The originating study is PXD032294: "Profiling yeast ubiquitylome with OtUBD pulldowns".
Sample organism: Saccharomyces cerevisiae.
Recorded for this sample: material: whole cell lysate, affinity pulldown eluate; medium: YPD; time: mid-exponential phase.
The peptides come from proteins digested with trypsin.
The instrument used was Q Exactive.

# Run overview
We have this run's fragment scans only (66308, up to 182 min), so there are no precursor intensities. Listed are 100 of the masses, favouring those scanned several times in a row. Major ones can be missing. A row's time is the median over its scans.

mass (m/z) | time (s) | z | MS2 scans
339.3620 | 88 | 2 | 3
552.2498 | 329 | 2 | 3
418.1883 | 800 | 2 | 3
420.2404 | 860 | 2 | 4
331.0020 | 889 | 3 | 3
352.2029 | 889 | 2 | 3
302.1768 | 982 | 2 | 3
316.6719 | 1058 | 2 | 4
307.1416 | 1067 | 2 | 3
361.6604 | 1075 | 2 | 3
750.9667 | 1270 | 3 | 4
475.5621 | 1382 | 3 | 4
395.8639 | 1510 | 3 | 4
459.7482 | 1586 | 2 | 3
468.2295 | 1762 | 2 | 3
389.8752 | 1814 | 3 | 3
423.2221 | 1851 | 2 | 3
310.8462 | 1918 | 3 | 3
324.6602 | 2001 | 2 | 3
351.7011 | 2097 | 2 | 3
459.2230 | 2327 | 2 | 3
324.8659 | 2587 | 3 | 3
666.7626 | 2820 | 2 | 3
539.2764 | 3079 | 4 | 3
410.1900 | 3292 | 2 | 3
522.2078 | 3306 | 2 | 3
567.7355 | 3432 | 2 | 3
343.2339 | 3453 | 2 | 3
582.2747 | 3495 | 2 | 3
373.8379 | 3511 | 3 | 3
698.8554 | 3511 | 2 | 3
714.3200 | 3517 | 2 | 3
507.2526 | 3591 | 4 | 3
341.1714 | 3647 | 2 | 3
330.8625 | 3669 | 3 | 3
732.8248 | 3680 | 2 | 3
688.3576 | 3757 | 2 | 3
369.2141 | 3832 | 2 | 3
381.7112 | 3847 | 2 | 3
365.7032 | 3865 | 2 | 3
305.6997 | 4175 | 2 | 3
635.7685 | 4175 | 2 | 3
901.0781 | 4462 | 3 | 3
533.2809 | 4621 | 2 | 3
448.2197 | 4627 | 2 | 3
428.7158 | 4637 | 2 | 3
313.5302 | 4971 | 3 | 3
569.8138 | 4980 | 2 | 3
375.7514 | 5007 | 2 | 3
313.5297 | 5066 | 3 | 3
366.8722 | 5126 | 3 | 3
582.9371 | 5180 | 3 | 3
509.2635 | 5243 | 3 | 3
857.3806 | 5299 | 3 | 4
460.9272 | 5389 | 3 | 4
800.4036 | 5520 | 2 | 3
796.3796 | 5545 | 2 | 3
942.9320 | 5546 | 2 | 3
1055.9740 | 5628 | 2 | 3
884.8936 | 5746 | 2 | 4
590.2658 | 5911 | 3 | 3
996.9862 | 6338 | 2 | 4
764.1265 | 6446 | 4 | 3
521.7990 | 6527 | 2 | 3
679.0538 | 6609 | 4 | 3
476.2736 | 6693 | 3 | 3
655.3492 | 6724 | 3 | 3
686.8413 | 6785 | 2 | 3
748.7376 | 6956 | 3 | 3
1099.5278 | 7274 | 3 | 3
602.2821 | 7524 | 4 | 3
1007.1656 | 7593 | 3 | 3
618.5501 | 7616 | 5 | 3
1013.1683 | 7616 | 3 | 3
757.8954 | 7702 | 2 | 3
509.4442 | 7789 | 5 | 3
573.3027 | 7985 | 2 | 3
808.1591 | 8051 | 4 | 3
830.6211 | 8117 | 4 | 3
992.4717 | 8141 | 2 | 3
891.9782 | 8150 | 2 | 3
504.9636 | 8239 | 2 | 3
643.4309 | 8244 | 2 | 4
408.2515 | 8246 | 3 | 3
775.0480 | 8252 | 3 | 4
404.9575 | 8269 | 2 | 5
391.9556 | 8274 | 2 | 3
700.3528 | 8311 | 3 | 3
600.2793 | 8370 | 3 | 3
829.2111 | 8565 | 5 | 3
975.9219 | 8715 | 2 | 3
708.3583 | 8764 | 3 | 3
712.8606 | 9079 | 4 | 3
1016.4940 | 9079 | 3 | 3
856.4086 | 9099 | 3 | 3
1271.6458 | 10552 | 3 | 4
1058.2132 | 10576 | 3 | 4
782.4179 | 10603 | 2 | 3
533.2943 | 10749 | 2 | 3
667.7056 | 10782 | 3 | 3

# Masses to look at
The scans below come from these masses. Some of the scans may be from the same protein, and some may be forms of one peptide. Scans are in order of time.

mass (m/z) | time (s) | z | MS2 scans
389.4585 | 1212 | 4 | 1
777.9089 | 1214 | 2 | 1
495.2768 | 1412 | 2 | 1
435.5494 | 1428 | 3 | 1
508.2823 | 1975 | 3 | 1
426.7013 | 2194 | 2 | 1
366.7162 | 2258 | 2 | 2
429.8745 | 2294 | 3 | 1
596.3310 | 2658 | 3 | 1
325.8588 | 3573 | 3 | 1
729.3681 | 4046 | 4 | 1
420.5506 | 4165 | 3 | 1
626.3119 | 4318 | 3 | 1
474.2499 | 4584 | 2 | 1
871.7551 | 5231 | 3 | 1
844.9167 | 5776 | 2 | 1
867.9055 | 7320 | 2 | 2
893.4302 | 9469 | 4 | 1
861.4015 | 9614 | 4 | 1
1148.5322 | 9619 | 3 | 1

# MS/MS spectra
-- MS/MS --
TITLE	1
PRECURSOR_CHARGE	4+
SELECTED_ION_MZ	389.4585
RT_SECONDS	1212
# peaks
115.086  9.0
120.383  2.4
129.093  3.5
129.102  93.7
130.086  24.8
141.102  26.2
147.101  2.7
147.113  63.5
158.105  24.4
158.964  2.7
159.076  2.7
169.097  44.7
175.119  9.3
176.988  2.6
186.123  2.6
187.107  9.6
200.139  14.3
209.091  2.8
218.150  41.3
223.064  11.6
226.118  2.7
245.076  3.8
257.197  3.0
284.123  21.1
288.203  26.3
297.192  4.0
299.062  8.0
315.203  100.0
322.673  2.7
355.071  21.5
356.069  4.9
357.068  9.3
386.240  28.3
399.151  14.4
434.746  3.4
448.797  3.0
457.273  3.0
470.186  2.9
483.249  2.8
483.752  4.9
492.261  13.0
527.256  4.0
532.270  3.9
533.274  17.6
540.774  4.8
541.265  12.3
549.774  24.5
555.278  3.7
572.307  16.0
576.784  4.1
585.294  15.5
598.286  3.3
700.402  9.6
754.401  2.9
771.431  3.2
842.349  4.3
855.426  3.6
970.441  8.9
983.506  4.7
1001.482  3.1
Potential peptides: {"KKDEAKPADDAAPAK": "99%"}
From: Elongation factor 1-gamma 2 (TEF4, P36008)
Fragment annotation: 129.102 [b(2)++], 130.086 [y(1)-NH3], 141.102 [int. PA-CO], 147.113 [y(1)], 158.105 [y(3)++], 169.097 [int. PA], 200.139 [y(2)-H2O], 218.150 [y(2)], 245.076 [int. DE], 257.197 [b(2)], 284.123 [int. PAD], 297.192 [y(3)-H2O], 315.203 [y(3)], 386.240 [y(4)], 399.151 [int. PADD], 434.746 [b(8)++], 457.273 [y(5)], 470.186 [int. PADDA], 483.752 [b(9)-NH3++], 492.261 [b(9)++], 540.774 [b(10)-H2O++], 541.265 [b(10)-NH3++], 549.774 [b(10)++], 555.278 [b(5)-NH3], 572.307 [b(5)], 576.784 [b(11)-NH3++], 585.294 [b(11)++], 700.402 [b(6)], 855.426 [y(9)], 983.506 [b(9)]

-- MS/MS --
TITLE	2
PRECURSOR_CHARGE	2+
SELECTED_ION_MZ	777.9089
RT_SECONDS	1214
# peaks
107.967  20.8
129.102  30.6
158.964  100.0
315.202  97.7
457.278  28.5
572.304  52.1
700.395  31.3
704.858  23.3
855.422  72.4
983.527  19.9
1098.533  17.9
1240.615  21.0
The same neutral mass as scan 1, in a different charge state and at about the same time. Recurring here: that scan's b(5), b(6), b(9), y(3), y(5) and y(9).
Potential peptides: {"KKDEAKPADDAAPAK": "90%"}
From: Elongation factor 1-gamma 2 (TEF4, P36008)
Fragment annotation: 129.102 [y(1)-H2O], 315.202 [y(3)], 457.278 [y(5)], 572.304 [b(5)], 700.395 [b(6)], 704.858 [b(14)++], 855.422 [y(9)], 983.527 [b(9)], 1098.533 [b(10)], 1240.615 [b(12)]

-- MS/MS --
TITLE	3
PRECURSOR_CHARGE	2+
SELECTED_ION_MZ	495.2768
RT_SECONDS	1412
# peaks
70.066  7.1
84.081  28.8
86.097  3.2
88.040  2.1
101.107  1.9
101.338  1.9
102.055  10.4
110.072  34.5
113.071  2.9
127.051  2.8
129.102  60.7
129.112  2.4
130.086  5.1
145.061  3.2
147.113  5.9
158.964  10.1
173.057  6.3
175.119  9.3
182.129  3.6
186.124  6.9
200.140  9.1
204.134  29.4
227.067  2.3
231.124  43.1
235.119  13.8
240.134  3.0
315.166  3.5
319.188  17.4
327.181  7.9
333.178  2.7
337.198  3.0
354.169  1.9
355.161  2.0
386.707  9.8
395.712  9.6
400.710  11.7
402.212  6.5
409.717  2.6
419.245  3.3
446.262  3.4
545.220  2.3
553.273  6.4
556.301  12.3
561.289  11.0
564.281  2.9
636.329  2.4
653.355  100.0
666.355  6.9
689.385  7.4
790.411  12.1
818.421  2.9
Potential peptides: {"AKHPHLMR": "99%"}
From: Elongation factor 1-gamma 2 (TEF4, P36008)
Fragment annotation: 70.066 [imm P], 84.081 [imm K-NH3], 86.097 [imm L/I], 101.107 [imm K], 110.072 [imm H], 129.112 [imm R], 175.119 [y(1)], 182.129 [b(2)-H2O], 200.140 [b(2)], 235.119 [int. HP], 319.188 [b(3)-H2O], 327.181 [y(5)++], 337.198 [b(3)], 395.712 [y(6)++], 402.212 [y(3)-NH3], 419.245 [y(3)], 556.301 [y(4)], 636.329 [y(5)-NH3], 653.355 [y(5)], 790.411 [y(6)]
Probable second peptide in the scan: GDEKDLEGK, 2+, precursor 495.74. Ions: 147.113 [y(1)], 173.057 [b(2)], 204.134 [y(2)], 333.178 [y(3)], 446.262 [y(4)], 545.220 [b(5)], 561.289 [y(5)], 689.385 [y(6)], 818.421 [y(7)]

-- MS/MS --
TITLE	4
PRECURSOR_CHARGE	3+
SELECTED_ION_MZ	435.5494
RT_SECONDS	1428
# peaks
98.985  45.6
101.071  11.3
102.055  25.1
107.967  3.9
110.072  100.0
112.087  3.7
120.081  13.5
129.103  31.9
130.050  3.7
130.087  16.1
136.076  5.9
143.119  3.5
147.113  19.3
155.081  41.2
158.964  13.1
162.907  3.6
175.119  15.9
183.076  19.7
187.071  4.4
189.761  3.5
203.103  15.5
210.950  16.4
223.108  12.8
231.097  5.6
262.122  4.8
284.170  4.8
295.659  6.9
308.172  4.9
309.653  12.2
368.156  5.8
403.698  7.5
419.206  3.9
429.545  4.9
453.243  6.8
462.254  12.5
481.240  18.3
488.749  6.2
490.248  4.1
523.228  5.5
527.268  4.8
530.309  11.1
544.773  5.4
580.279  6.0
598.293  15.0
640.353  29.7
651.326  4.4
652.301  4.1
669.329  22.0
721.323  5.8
Potential peptides: {"QAEGIHAAENHK": "99%"}
From: Uncharacterized protein YGR130C (YGR130C, P53278)
Fragment annotation: 101.071 [a(1)], 102.055 [imm E], 110.072 [imm H], 129.103 [y(1)-H2O], 130.087 [y(1)-NH3], 147.113 [y(1)], 183.076 [b(2)-NH3], 187.071 [int. EG], 284.170 [y(2)], 308.172 [int. GIH], 309.653 [b(6)-H2O++], 368.156 [b(4)-H2O], 403.698 [y(7)++], 429.545 [parent-H2O+++], 481.240 [b(5)-H2O], 488.749 [y(9)++], 580.279 [y(5)-H2O], 598.293 [y(5)], 652.301 [y(6)-NH3], 669.329 [y(6)]

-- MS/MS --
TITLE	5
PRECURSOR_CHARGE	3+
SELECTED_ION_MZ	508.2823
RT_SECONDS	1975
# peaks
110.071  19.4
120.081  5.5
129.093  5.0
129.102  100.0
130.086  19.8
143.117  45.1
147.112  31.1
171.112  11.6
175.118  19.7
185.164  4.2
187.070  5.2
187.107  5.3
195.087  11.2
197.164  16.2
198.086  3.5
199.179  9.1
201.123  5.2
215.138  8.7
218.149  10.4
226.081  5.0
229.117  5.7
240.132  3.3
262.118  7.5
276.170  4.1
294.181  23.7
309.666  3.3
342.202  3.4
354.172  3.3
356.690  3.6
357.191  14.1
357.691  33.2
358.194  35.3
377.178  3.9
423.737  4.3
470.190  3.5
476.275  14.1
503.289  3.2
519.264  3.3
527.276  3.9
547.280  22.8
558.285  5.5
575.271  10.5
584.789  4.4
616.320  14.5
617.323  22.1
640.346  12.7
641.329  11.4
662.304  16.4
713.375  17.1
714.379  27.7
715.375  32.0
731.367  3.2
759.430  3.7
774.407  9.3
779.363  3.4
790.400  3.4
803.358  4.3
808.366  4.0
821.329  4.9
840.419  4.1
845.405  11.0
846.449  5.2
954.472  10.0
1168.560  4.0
Potential peptides: {"KIIDVNAEHNNKK": "99%"}
From: Uncharacterized protein YGR130C (YGR130C, P53278)
Fragment annotation: 110.071 [imm H], 129.102 [y(1)-H2O], 130.086 [y(1)-NH3], 147.112 [y(1)], 342.202 [b(6)++], 503.289 [y(4)], 527.276 [y(9)++], 584.789 [y(10)++], 640.346 [y(5)], 641.329 [y(11)++], 840.419 [y(7)], 954.472 [y(8)], 1168.560 [y(10)]

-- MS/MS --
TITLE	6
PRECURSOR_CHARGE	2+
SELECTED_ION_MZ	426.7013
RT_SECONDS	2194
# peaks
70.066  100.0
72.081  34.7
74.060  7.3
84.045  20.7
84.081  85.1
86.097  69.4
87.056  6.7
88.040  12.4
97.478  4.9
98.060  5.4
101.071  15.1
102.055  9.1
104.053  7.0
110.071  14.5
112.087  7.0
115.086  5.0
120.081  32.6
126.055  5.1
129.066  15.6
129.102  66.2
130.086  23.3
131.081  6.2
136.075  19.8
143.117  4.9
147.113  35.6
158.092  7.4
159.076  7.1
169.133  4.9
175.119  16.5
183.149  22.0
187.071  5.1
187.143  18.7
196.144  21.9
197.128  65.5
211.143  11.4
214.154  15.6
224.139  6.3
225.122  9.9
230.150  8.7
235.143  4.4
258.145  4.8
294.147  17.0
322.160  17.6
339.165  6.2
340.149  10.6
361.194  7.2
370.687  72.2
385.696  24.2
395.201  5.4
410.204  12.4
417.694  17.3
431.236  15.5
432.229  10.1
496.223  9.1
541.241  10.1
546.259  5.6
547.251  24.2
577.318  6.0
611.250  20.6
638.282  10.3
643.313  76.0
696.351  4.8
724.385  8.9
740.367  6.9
Potential peptides: {"QIDAMM(+15.99)K": "98%"}
From: T-complex protein 1 subunit theta (CCT8, P47079)
Fragment annotation: 84.045 [imm Q-NH3], 84.081 [imm K-NH3], 86.097 [imm L/I], 88.040 [imm D], 101.071 [a(1)], 104.053 [imm M], 129.102 [y(1)-H2O], 130.086 [y(1)-NH3], 147.113 [y(1)], 214.154 [a(2)], 224.139 [b(2)-H2O], 225.122 [b(2)-NH3], 230.150 [y(2)-CH4SO], 294.147 [y(2)], 339.165 [b(3)-H2O], 340.149 [b(3)-NH3], 410.204 [b(4)-H2O], 417.694 [parent-H2O++], 432.229 [y(4)-CH4SO], 496.223 [y(4)], 541.241 [b(5)-H2O], 547.251 [y(5)-CH4SO], 611.250 [y(5)]

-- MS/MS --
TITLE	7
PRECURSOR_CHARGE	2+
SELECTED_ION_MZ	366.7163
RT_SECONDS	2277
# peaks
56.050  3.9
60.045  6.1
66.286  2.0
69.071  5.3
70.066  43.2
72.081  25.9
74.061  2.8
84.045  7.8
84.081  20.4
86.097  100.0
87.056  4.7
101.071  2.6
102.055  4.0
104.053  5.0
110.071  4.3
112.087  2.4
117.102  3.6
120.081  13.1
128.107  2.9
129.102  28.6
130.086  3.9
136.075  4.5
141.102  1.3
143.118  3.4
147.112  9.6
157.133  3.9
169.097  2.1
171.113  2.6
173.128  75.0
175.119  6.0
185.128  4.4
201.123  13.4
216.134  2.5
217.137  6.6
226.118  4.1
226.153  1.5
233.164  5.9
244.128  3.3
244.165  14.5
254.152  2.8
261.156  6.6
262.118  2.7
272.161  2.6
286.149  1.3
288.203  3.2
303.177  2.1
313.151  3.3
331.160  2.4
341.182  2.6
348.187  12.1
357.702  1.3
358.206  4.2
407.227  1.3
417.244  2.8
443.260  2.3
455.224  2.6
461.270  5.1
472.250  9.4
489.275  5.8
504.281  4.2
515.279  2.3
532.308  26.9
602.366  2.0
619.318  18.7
Potential peptides: {"SIALSNK": "99%"}
From: Low-affinity glucose transporter HXT4 (HXT4, P32467)
Fragment annotation: 60.045 [a(1)], 84.081 [imm K-NH3], 86.097 [imm L/I], 87.056 [imm N], 129.102 [y(1)-H2O], 130.086 [y(1)-NH3], 147.112 [y(1)], 157.133 [int. IA-CO], 173.128 [a(2)], 185.128 [int. IA], 201.123 [b(2)], 244.128 [y(2)-NH3], 244.165 [a(3)], 254.152 [b(3)-H2O], 261.156 [y(2)], 272.161 [b(3)], 331.160 [y(3)-NH3], 348.187 [y(3)], 358.206 [parent-NH3++], 443.260 [y(4)-H2O], 461.270 [y(4)], 515.279 [y(5)-NH3], 532.308 [y(5)]

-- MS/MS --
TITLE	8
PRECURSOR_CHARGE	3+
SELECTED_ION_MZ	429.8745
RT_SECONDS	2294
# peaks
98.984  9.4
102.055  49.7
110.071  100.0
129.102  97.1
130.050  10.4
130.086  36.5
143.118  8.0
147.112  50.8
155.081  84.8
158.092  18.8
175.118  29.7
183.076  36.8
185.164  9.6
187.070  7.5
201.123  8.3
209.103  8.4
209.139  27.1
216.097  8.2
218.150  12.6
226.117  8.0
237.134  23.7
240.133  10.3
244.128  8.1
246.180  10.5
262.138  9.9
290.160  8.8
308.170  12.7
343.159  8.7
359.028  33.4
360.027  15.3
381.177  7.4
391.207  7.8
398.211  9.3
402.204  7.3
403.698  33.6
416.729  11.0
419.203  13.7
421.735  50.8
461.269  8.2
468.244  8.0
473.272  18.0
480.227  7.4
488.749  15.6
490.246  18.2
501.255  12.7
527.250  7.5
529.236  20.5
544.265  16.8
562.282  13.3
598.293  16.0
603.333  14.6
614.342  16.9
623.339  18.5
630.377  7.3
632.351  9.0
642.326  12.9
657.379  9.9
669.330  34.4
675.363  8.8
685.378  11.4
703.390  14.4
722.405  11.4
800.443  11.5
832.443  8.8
Relative to scan 4, the neutral mass is about 17.02 Da lighter. Shared peaks include scan 4's y(1), y(5), y(6), y(7)++ and y(9)++.
Potential peptides: {"(-17.03)-QAEGIHAAENHK": "99%"}
From: Uncharacterized protein YGR130C (YGR130C, P53278)
Fragment annotation: 102.055 [imm E], 110.071 [imm H], 129.102 [y(1)-H2O], 130.086 [y(1)-NH3], 147.112 [y(1)], 155.081 [a(2)], 183.076 [b(2)], 308.170 [int. GIH], 398.211 [y(3)], 403.698 [y(7)++], 488.749 [y(9)++], 527.250 [y(4)], 544.265 [y(10)-H2O++], 598.293 [y(5)], 669.330 [y(6)]

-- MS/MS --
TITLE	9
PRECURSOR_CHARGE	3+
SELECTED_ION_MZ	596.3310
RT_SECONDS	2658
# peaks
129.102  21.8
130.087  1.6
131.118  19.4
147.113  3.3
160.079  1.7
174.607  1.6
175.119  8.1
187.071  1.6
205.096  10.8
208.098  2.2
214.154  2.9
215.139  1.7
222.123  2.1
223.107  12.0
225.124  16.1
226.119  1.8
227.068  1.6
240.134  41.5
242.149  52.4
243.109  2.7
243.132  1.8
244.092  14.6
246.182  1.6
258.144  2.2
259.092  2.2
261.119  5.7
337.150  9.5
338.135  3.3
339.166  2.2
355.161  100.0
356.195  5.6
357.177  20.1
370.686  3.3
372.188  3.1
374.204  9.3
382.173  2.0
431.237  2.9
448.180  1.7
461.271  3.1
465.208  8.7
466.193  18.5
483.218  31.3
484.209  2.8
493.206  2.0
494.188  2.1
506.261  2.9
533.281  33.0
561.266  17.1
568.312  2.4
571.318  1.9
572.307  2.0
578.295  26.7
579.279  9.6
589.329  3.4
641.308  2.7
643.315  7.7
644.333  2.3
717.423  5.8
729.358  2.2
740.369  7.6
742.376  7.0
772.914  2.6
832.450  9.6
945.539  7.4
Potential peptides: {"LQEKNEVLDKQTNVK at M+1": "99%"}
From: Uncharacterized protein YGR130C (YGR130C, P53278)
Fragment annotation: 129.102 [y(1)-H2O], 130.087 [y(1)-NH3], 147.113 [y(1)], 214.154 [a(2)], 225.124 [b(2)-NH3], 242.149 [b(2)], 246.182 [y(2)], 461.271 [y(4)], 571.318 [y(5)-H2O], 572.307 [y(5)-NH3], 589.329 [y(5)], 717.423 [y(6)], 742.376 [b(6)], 772.914 [y(13)++], 832.450 [y(7)], 945.539 [y(8)]

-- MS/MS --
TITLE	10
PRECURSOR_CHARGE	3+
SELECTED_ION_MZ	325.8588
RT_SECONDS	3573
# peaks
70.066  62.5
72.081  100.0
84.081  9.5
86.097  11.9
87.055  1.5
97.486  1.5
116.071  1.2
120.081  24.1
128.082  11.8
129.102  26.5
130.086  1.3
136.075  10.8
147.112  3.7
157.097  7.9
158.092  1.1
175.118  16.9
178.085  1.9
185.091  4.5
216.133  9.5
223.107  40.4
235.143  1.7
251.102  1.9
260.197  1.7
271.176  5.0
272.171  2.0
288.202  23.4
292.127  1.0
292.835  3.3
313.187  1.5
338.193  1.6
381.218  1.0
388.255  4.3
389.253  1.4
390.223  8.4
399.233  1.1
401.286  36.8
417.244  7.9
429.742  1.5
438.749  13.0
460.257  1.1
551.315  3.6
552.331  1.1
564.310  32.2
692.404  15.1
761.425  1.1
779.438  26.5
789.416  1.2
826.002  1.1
Potential peptides: {"VPSKFELR": "99%"}
From: T-complex protein 1 subunit theta (CCT8, P47079)
Fragment annotation: 70.066 [imm P], 72.081 [imm V], 84.081 [imm K-NH3], 86.097 [imm L/I], 120.081 [imm F], 157.097 [int. PS-CO], 158.092 [y(1)-NH3], 175.118 [y(1)], 185.091 [int. PS], 216.133 [int. SK], 271.176 [y(2)-NH3], 288.202 [y(2)], 292.835 [y(7)+++], 313.187 [int. PSK], 338.193 [y(5)-NH3++], 381.218 [y(6)-H2O++], 390.223 [y(6)++], 399.233 [y(3)-H2O], 417.244 [y(3)], 429.742 [y(7)-H2O++], 438.749 [y(7)++], 460.257 [int. PSKF], 564.310 [y(4)], 692.404 [y(5)], 761.425 [y(6)-H2O], 779.438 [y(6)]

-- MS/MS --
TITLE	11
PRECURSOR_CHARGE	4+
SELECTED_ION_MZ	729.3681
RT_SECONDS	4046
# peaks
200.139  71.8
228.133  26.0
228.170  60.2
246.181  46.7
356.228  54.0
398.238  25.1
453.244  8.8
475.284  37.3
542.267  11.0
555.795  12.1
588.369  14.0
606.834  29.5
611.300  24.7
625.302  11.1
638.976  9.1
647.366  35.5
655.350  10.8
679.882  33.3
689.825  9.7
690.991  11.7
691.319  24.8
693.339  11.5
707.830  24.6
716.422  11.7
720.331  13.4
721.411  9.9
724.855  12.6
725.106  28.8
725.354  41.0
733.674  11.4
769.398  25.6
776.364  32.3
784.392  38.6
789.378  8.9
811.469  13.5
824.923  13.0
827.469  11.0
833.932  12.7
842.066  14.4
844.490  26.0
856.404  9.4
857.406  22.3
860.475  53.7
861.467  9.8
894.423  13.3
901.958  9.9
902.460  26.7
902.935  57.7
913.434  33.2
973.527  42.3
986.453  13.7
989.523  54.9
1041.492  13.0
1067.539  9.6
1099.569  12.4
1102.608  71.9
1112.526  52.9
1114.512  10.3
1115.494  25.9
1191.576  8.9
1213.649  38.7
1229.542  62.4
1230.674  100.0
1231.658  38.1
Potential peptides: {"QRQELEEQAHQAQLDHEQQITQVK": "99%"}
From: Uncharacterized protein YGR130C (YGR130C, P53278)
Fragment annotation: 228.170 [y(2)-H2O], 246.181 [y(2)], 356.228 [y(3)-H2O], 475.284 [y(4)], 542.267 [b(4)], 555.795 [y(9)++], 588.369 [y(5)], 625.302 [b(10)++], 655.350 [b(5)], 690.991 [b(17)+++], 716.422 [y(6)], 725.106 [parent-NH3++++], 725.354 [parent-NH3++++ 13C], 733.674 [b(18)+++], 769.398 [y(13)++], 776.364 [b(19)+++], 784.392 [b(6)], 824.923 [y(14)-NH3++], 827.469 [y(7)-NH3], 844.490 [y(7)], 894.423 [b(15)-NH3++], 901.958 [y(15)++], 902.935 [b(15)++], 913.434 [b(7)], 973.527 [y(8)], 1041.492 [b(8)], 1112.526 [b(9)]

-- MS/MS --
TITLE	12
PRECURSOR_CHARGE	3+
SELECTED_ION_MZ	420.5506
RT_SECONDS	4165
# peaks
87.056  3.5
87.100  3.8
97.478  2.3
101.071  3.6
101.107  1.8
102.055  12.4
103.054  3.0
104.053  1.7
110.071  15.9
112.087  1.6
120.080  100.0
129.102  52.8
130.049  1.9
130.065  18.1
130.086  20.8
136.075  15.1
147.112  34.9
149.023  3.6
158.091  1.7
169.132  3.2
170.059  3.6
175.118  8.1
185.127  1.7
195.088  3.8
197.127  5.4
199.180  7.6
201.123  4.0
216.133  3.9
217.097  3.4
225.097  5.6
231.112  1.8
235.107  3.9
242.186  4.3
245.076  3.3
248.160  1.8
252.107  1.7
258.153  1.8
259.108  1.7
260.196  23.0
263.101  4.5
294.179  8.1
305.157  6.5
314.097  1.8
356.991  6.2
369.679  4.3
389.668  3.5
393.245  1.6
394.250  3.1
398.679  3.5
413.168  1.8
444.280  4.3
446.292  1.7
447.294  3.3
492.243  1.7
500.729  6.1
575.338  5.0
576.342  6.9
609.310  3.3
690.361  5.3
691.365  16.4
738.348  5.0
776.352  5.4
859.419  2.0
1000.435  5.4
Potential peptides: {"SHRLDEFDLK": "99%"}
From: Multiple RNA-binding domain-containing protein 1 (MRD1, Q06106)
Fragment annotation: 101.107 [imm K], 102.055 [imm E], 110.071 [imm H], 112.087 [imm R-NH3], 120.080 [imm F], 129.102 [y(1)-H2O], 130.086 [y(1)-NH3], 147.112 [y(1)], 225.097 [b(2)], 235.107 [int. FD-CO], 242.186 [y(2)-H2O], 245.076 [int. DE], 260.196 [y(2)], 263.101 [int. FD], 305.157 [b(5)++], 369.679 [b(6)++], 500.729 [b(8)++], 609.310 [b(5)], 738.348 [b(6)], 1000.435 [b(8)]

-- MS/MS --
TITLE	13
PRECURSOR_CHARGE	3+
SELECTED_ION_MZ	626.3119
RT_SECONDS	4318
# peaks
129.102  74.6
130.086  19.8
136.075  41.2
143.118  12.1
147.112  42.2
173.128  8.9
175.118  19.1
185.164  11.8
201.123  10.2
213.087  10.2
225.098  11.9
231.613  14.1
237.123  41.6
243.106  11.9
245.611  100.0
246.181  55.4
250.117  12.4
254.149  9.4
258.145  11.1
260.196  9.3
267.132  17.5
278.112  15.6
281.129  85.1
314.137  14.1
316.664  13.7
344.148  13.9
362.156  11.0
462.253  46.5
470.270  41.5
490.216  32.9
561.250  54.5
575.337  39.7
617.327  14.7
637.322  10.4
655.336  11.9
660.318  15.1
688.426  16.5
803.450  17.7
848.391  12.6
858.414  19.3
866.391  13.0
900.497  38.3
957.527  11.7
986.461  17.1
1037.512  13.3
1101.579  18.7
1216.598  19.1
Potential peptides: {"HSHQAVN(+0.98)GSGPDLITDVK at M+1": "90%"}
From: Multiple RNA-binding domain-containing protein 1 (MRD1, Q06106)
Fragment annotation: 129.102 [y(1)-H2O], 130.086 [y(1)-NH3], 147.112 [y(1)], 213.087 [int. PD], 225.098 [b(2)], 245.611 [b(4)++], 246.181 [y(2)], 281.129 [b(5)++], 344.148 [b(3)-H2O], 362.156 [b(3)], 462.253 [y(4)], 490.216 [b(4)], 561.250 [b(5)], 575.337 [y(5)], 660.318 [b(6)], 688.426 [y(6)], 803.450 [y(7)], 900.497 [y(8)], 957.527 [y(9)], 1101.579 [y(11)], 1216.598 [y(12)]

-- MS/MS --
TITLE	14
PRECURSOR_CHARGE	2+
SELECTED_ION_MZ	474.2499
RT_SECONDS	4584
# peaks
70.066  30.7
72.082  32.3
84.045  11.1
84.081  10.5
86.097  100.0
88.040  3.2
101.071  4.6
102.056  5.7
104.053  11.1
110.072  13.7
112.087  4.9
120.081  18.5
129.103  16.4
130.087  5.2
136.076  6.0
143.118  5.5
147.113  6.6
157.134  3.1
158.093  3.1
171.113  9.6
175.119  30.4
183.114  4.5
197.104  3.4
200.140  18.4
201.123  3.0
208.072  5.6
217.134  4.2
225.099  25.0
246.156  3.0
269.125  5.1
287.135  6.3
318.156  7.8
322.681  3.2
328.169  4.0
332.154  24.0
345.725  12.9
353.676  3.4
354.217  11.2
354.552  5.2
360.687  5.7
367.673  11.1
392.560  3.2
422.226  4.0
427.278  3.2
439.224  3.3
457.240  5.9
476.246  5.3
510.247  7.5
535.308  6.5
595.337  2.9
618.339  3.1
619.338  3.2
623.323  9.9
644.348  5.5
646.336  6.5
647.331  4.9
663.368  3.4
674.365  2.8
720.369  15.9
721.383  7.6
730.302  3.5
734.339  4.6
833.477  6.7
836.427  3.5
Potential peptides: {"NLPFEATR": "95%"}
From: Multiple RNA-binding domain-containing protein 1 (MRD1, Q06106)
Fragment annotation: 70.066 [imm P], 84.045 [imm E-H2O], 86.097 [imm L/I], 102.056 [imm E], 112.087 [imm R-NH3], 120.081 [imm F], 158.093 [y(1)-NH3], 175.119 [y(1)], 200.140 [a(2)], 360.687 [y(6)++], 476.246 [y(4)], 623.323 [y(5)], 720.369 [y(6)]

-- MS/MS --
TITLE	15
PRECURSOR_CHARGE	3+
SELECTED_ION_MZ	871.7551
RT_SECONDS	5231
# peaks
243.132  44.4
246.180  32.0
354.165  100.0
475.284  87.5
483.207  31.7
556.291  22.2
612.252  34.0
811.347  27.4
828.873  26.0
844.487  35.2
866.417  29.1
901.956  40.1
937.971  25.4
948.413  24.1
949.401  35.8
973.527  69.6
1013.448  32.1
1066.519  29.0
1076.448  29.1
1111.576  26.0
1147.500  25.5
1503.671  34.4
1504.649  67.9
Relative to scan 11, the neutral mass is about 301.20 Da lighter. Recurring here: that scan's y(2), y(4), y(7), y(8) and y(15)++.
Potential peptides: {"(-17.03)-QELEEQAHQAQLDHEQQITQVK": "99%"}
From: Uncharacterized protein YGR130C (YGR130C, P53278)
Fragment annotation: 243.132 [int. EL], 246.180 [y(2)], 354.165 [b(3)], 475.284 [y(4)], 483.207 [b(4)], 612.252 [b(5)], 811.347 [b(7)], 844.487 [y(7)], 901.956 [y(15)++], 948.413 [b(8)], 949.401 [b(16)++], 973.527 [y(8)], 1013.448 [b(17)++], 1076.448 [b(9)], 1147.500 [b(10)], 1503.671 [b(13)]

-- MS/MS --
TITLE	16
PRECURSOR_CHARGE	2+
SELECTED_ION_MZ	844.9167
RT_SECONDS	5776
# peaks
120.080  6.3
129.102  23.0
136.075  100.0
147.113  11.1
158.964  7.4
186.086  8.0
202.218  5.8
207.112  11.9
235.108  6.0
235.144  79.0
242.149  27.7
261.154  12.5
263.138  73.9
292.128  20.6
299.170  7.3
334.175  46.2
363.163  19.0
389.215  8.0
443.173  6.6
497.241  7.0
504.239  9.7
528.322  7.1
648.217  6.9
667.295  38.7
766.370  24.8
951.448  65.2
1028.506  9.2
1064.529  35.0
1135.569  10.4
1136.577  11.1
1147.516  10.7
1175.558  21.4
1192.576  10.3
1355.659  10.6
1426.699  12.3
Potential peptides: {"YVAYQLGQVYDQNK": "99%"}
From: [Pyruvate dehydrogenase [acetyl-transferring]]-phosphatase 1, mitochondrial (PTC5, Q12511)
Fragment annotation: 129.102 [y(1)-H2O], 136.075 [imm Y], 147.113 [y(1)], 186.086 [int. GQ], 207.112 [int. AY-CO], 235.108 [int. AY], 235.144 [a(2)], 242.149 [int. QL], 261.154 [y(2)], 263.138 [b(2)], 292.128 [int. YQ], 299.170 [int. QLG], 334.175 [b(3)], 363.163 [int. AYQ], 389.215 [y(3)], 497.241 [b(4)], 504.239 [y(4)], 667.295 [y(5)], 766.370 [y(6)], 951.448 [y(8)], 1064.529 [y(9)], 1175.558 [y(10)-NH3], 1192.576 [y(10)], 1355.659 [y(11)], 1426.699 [y(12)]

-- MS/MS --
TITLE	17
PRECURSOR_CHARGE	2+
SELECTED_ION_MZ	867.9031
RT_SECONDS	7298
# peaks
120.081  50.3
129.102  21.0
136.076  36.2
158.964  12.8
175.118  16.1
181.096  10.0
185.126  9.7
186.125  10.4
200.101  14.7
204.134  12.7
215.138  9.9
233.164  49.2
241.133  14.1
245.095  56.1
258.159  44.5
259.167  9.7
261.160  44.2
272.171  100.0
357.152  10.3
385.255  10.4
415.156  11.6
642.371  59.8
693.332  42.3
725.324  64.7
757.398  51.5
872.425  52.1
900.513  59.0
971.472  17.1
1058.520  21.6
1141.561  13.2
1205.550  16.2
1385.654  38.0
Potential peptides: unassigned

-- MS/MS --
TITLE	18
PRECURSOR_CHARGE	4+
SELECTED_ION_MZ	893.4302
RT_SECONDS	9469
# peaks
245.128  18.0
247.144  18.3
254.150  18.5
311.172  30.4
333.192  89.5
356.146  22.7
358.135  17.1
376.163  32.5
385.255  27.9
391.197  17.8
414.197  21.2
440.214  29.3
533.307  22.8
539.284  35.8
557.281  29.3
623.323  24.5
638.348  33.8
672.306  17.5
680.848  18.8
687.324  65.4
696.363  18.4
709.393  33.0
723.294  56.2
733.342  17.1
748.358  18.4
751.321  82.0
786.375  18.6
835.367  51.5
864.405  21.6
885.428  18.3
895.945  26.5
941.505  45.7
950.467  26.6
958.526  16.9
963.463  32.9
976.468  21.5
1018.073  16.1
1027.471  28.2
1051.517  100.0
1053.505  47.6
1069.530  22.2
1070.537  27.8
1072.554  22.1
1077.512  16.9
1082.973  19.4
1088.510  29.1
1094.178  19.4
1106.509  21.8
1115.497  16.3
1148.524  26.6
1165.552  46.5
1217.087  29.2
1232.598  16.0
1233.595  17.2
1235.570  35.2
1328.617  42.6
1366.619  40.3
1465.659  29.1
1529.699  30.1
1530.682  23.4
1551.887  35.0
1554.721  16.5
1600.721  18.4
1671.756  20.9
Potential peptides: {"KYSNDDTRPVALPWFWEHYNPEEYSIWK": "90%"}
From: Elongation factor 1-gamma 2 (TEF4, P36008)
Fragment annotation: 333.192 [y(2)], 356.146 [int. PEE], 533.307 [y(4)], 680.848 [b(12)++], 696.363 [y(5)], 723.294 [b(6)], 733.342 [y(11)++], 748.358 [b(18)+++], 864.405 [y(20)+++], 895.945 [b(15)++], 1051.517 [y(8)], 1053.505 [b(17)++], 1148.524 [y(9)-NH3], 1165.552 [y(9)], 1328.617 [y(10)], 1465.659 [y(11)]

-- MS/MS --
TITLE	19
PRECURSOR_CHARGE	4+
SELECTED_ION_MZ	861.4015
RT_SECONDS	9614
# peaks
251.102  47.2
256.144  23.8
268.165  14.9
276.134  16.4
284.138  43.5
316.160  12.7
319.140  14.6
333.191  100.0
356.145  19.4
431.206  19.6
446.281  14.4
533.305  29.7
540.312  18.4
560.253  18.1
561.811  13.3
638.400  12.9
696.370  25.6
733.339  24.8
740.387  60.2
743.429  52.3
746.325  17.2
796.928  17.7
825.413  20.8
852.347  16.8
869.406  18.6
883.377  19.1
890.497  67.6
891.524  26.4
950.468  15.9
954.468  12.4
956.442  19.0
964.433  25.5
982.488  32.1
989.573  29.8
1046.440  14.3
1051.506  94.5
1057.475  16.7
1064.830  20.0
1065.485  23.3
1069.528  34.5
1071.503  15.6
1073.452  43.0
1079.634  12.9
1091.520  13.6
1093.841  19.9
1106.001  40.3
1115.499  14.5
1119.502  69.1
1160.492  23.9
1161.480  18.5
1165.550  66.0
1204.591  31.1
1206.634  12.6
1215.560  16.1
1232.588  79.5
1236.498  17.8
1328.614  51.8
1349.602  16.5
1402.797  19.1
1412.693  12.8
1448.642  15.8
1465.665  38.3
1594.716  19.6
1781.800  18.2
Compared with scan 18, this peptide measures about 128.11 Da lighter. The peaks in common include that scan's y(2), y(4), y(5), y(8), y(9), y(10), y(11) and y(11)++.
Potential peptides: {"YSNDDTRPVALPWFWEHYNPEEYSIWK": "99%"}
From: Elongation factor 1-gamma 2 (TEF4, P36008)
Fragment annotation: 251.102 [b(2)], 256.144 [int. PW-CO], 268.165 [int. PVA], 284.138 [int. PW], 333.191 [y(2)], 356.145 [int. PEE], 431.206 [int. PWF], 533.305 [y(4)], 560.253 [b(10)++], 696.370 [y(5)], 733.339 [y(11)++], 746.325 [int. PWFWE], 825.413 [y(6)], 852.347 [b(7)], 964.433 [y(14)++], 1051.506 [y(8)], 1057.475 [y(15)++], 1064.830 [y(25)+++], 1093.841 [y(26)+++], 1106.001 [y(16)++], 1119.502 [b(10)], 1165.550 [y(9)], 1204.591 [a(11)], 1215.560 [b(11)-NH3], 1232.588 [b(11)], 1328.614 [y(10)], 1448.642 [y(11)-NH3], 1465.665 [y(11)], 1594.716 [y(12)]

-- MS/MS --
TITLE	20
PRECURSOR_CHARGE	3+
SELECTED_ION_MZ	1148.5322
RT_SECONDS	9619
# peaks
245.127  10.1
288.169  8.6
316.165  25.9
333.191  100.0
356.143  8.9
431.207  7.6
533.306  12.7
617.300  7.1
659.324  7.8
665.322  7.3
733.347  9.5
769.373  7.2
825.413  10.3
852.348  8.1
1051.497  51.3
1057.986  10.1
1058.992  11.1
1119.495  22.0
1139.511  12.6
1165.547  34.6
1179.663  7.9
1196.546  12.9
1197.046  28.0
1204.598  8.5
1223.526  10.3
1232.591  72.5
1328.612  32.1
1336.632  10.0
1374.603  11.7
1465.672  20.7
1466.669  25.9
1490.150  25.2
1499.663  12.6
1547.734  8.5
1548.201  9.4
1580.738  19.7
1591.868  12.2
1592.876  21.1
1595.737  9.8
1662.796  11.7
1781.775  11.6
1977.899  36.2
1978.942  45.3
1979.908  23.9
Potential peptides: {"YSNDDTRPVALPWFWEHYNPEEYSIWK at M+1": "90%"}
From: Elongation factor 1-gamma 2 (TEF4, P36008)
Fragment annotation: 316.165 [y(2)-NH3], 333.191 [y(2)], 356.143 [int. PEE], 431.207 [int. PWF], 533.306 [y(4)], 665.322 [b(12)++], 733.347 [y(11)++], 825.413 [y(6)], 852.348 [b(7)], 1051.497 [y(8)], 1057.986 [b(17)++], 1119.495 [b(10)], 1139.511 [b(18)++], 1165.547 [y(9)], 1196.546 [b(19)++], 1197.046 [b(19)++ 13C], 1204.598 [a(11)], 1232.591 [b(11)], 1328.612 [y(10)], 1465.672 [y(11)], 1466.669 [y(11) 13C], 1490.150 [b(24)-H2O++], 1662.796 [b(14)], 1977.899 [b(16)]

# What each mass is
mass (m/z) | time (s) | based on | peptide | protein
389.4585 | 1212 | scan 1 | KKDEAKPADDAAPAK | TEF4
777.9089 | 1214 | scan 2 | KKDEAKPADDAAPAK | TEF4
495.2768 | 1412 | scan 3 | AKHPHLMR | TEF4
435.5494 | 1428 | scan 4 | QAEGIHAAENHK | YGR130C
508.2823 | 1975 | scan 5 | KIIDVNAEHNNKK | YGR130C
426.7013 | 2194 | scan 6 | QIDAMM(+15.99)K | CCT8
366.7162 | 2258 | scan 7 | SIALSNK | HXT4
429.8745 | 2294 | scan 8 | (-17.03)-QAEGIHAAENHK | YGR130C
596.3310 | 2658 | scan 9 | LQEKNEVLDKQTNVK at M+1 | YGR130C
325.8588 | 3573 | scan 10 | VPSKFELR | CCT8
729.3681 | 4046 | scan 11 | QRQELEEQAHQAQLDHEQQITQVK | YGR130C
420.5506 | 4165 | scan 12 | SHRLDEFDLK | MRD1
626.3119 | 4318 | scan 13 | HSHQAVN(+0.98)GSGPDLITDVK at M+1 | MRD1
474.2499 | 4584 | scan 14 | NLPFEATR | MRD1
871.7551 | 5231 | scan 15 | (-17.03)-QELEEQAHQAQLDHEQQITQVK | YGR130C
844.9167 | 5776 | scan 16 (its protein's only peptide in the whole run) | YVAYQLGQVYDQNK | PTC5 (rests on one peptide)
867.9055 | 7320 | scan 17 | no label | -
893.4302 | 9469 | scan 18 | KYSNDDTRPVALPWFWEHYNPEEYSIWK | TEF4
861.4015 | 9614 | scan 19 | YSNDDTRPVALPWFWEHYNPEEYSIWK | TEF4
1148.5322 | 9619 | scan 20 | YSNDDTRPVALPWFWEHYNPEEYSIWK at M+1 | TEF4

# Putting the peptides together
- Scans 1, 2, 3, 18, 19 and 20: 4 peptides of Elongation factor 1-gamma 2 (TEF4, P36008). These scans cover residues 180-187, 235-249 and 271-298 of its 412 residues.
- Scans 4, 5, 8, 9, 11 and 15: 5 peptides of Uncharacterized protein YGR130C (YGR130C, P53278). These scans cover residues 493-505, 520-534, 690-713 and 774-785 of its 816 residues.
- Scans 6 and 10: 2 peptides of T-complex protein 1 subunit theta (CCT8, P47079). These scans cover residues 283-289 and 323-330 of its 568 residues.
- Scans 12, 13 and 14: 3 peptides of Multiple RNA-binding domain-containing protein 1 (MRD1, Q06106). These scans cover residues 30-47, 426-435 and 769-776 of its 887 residues.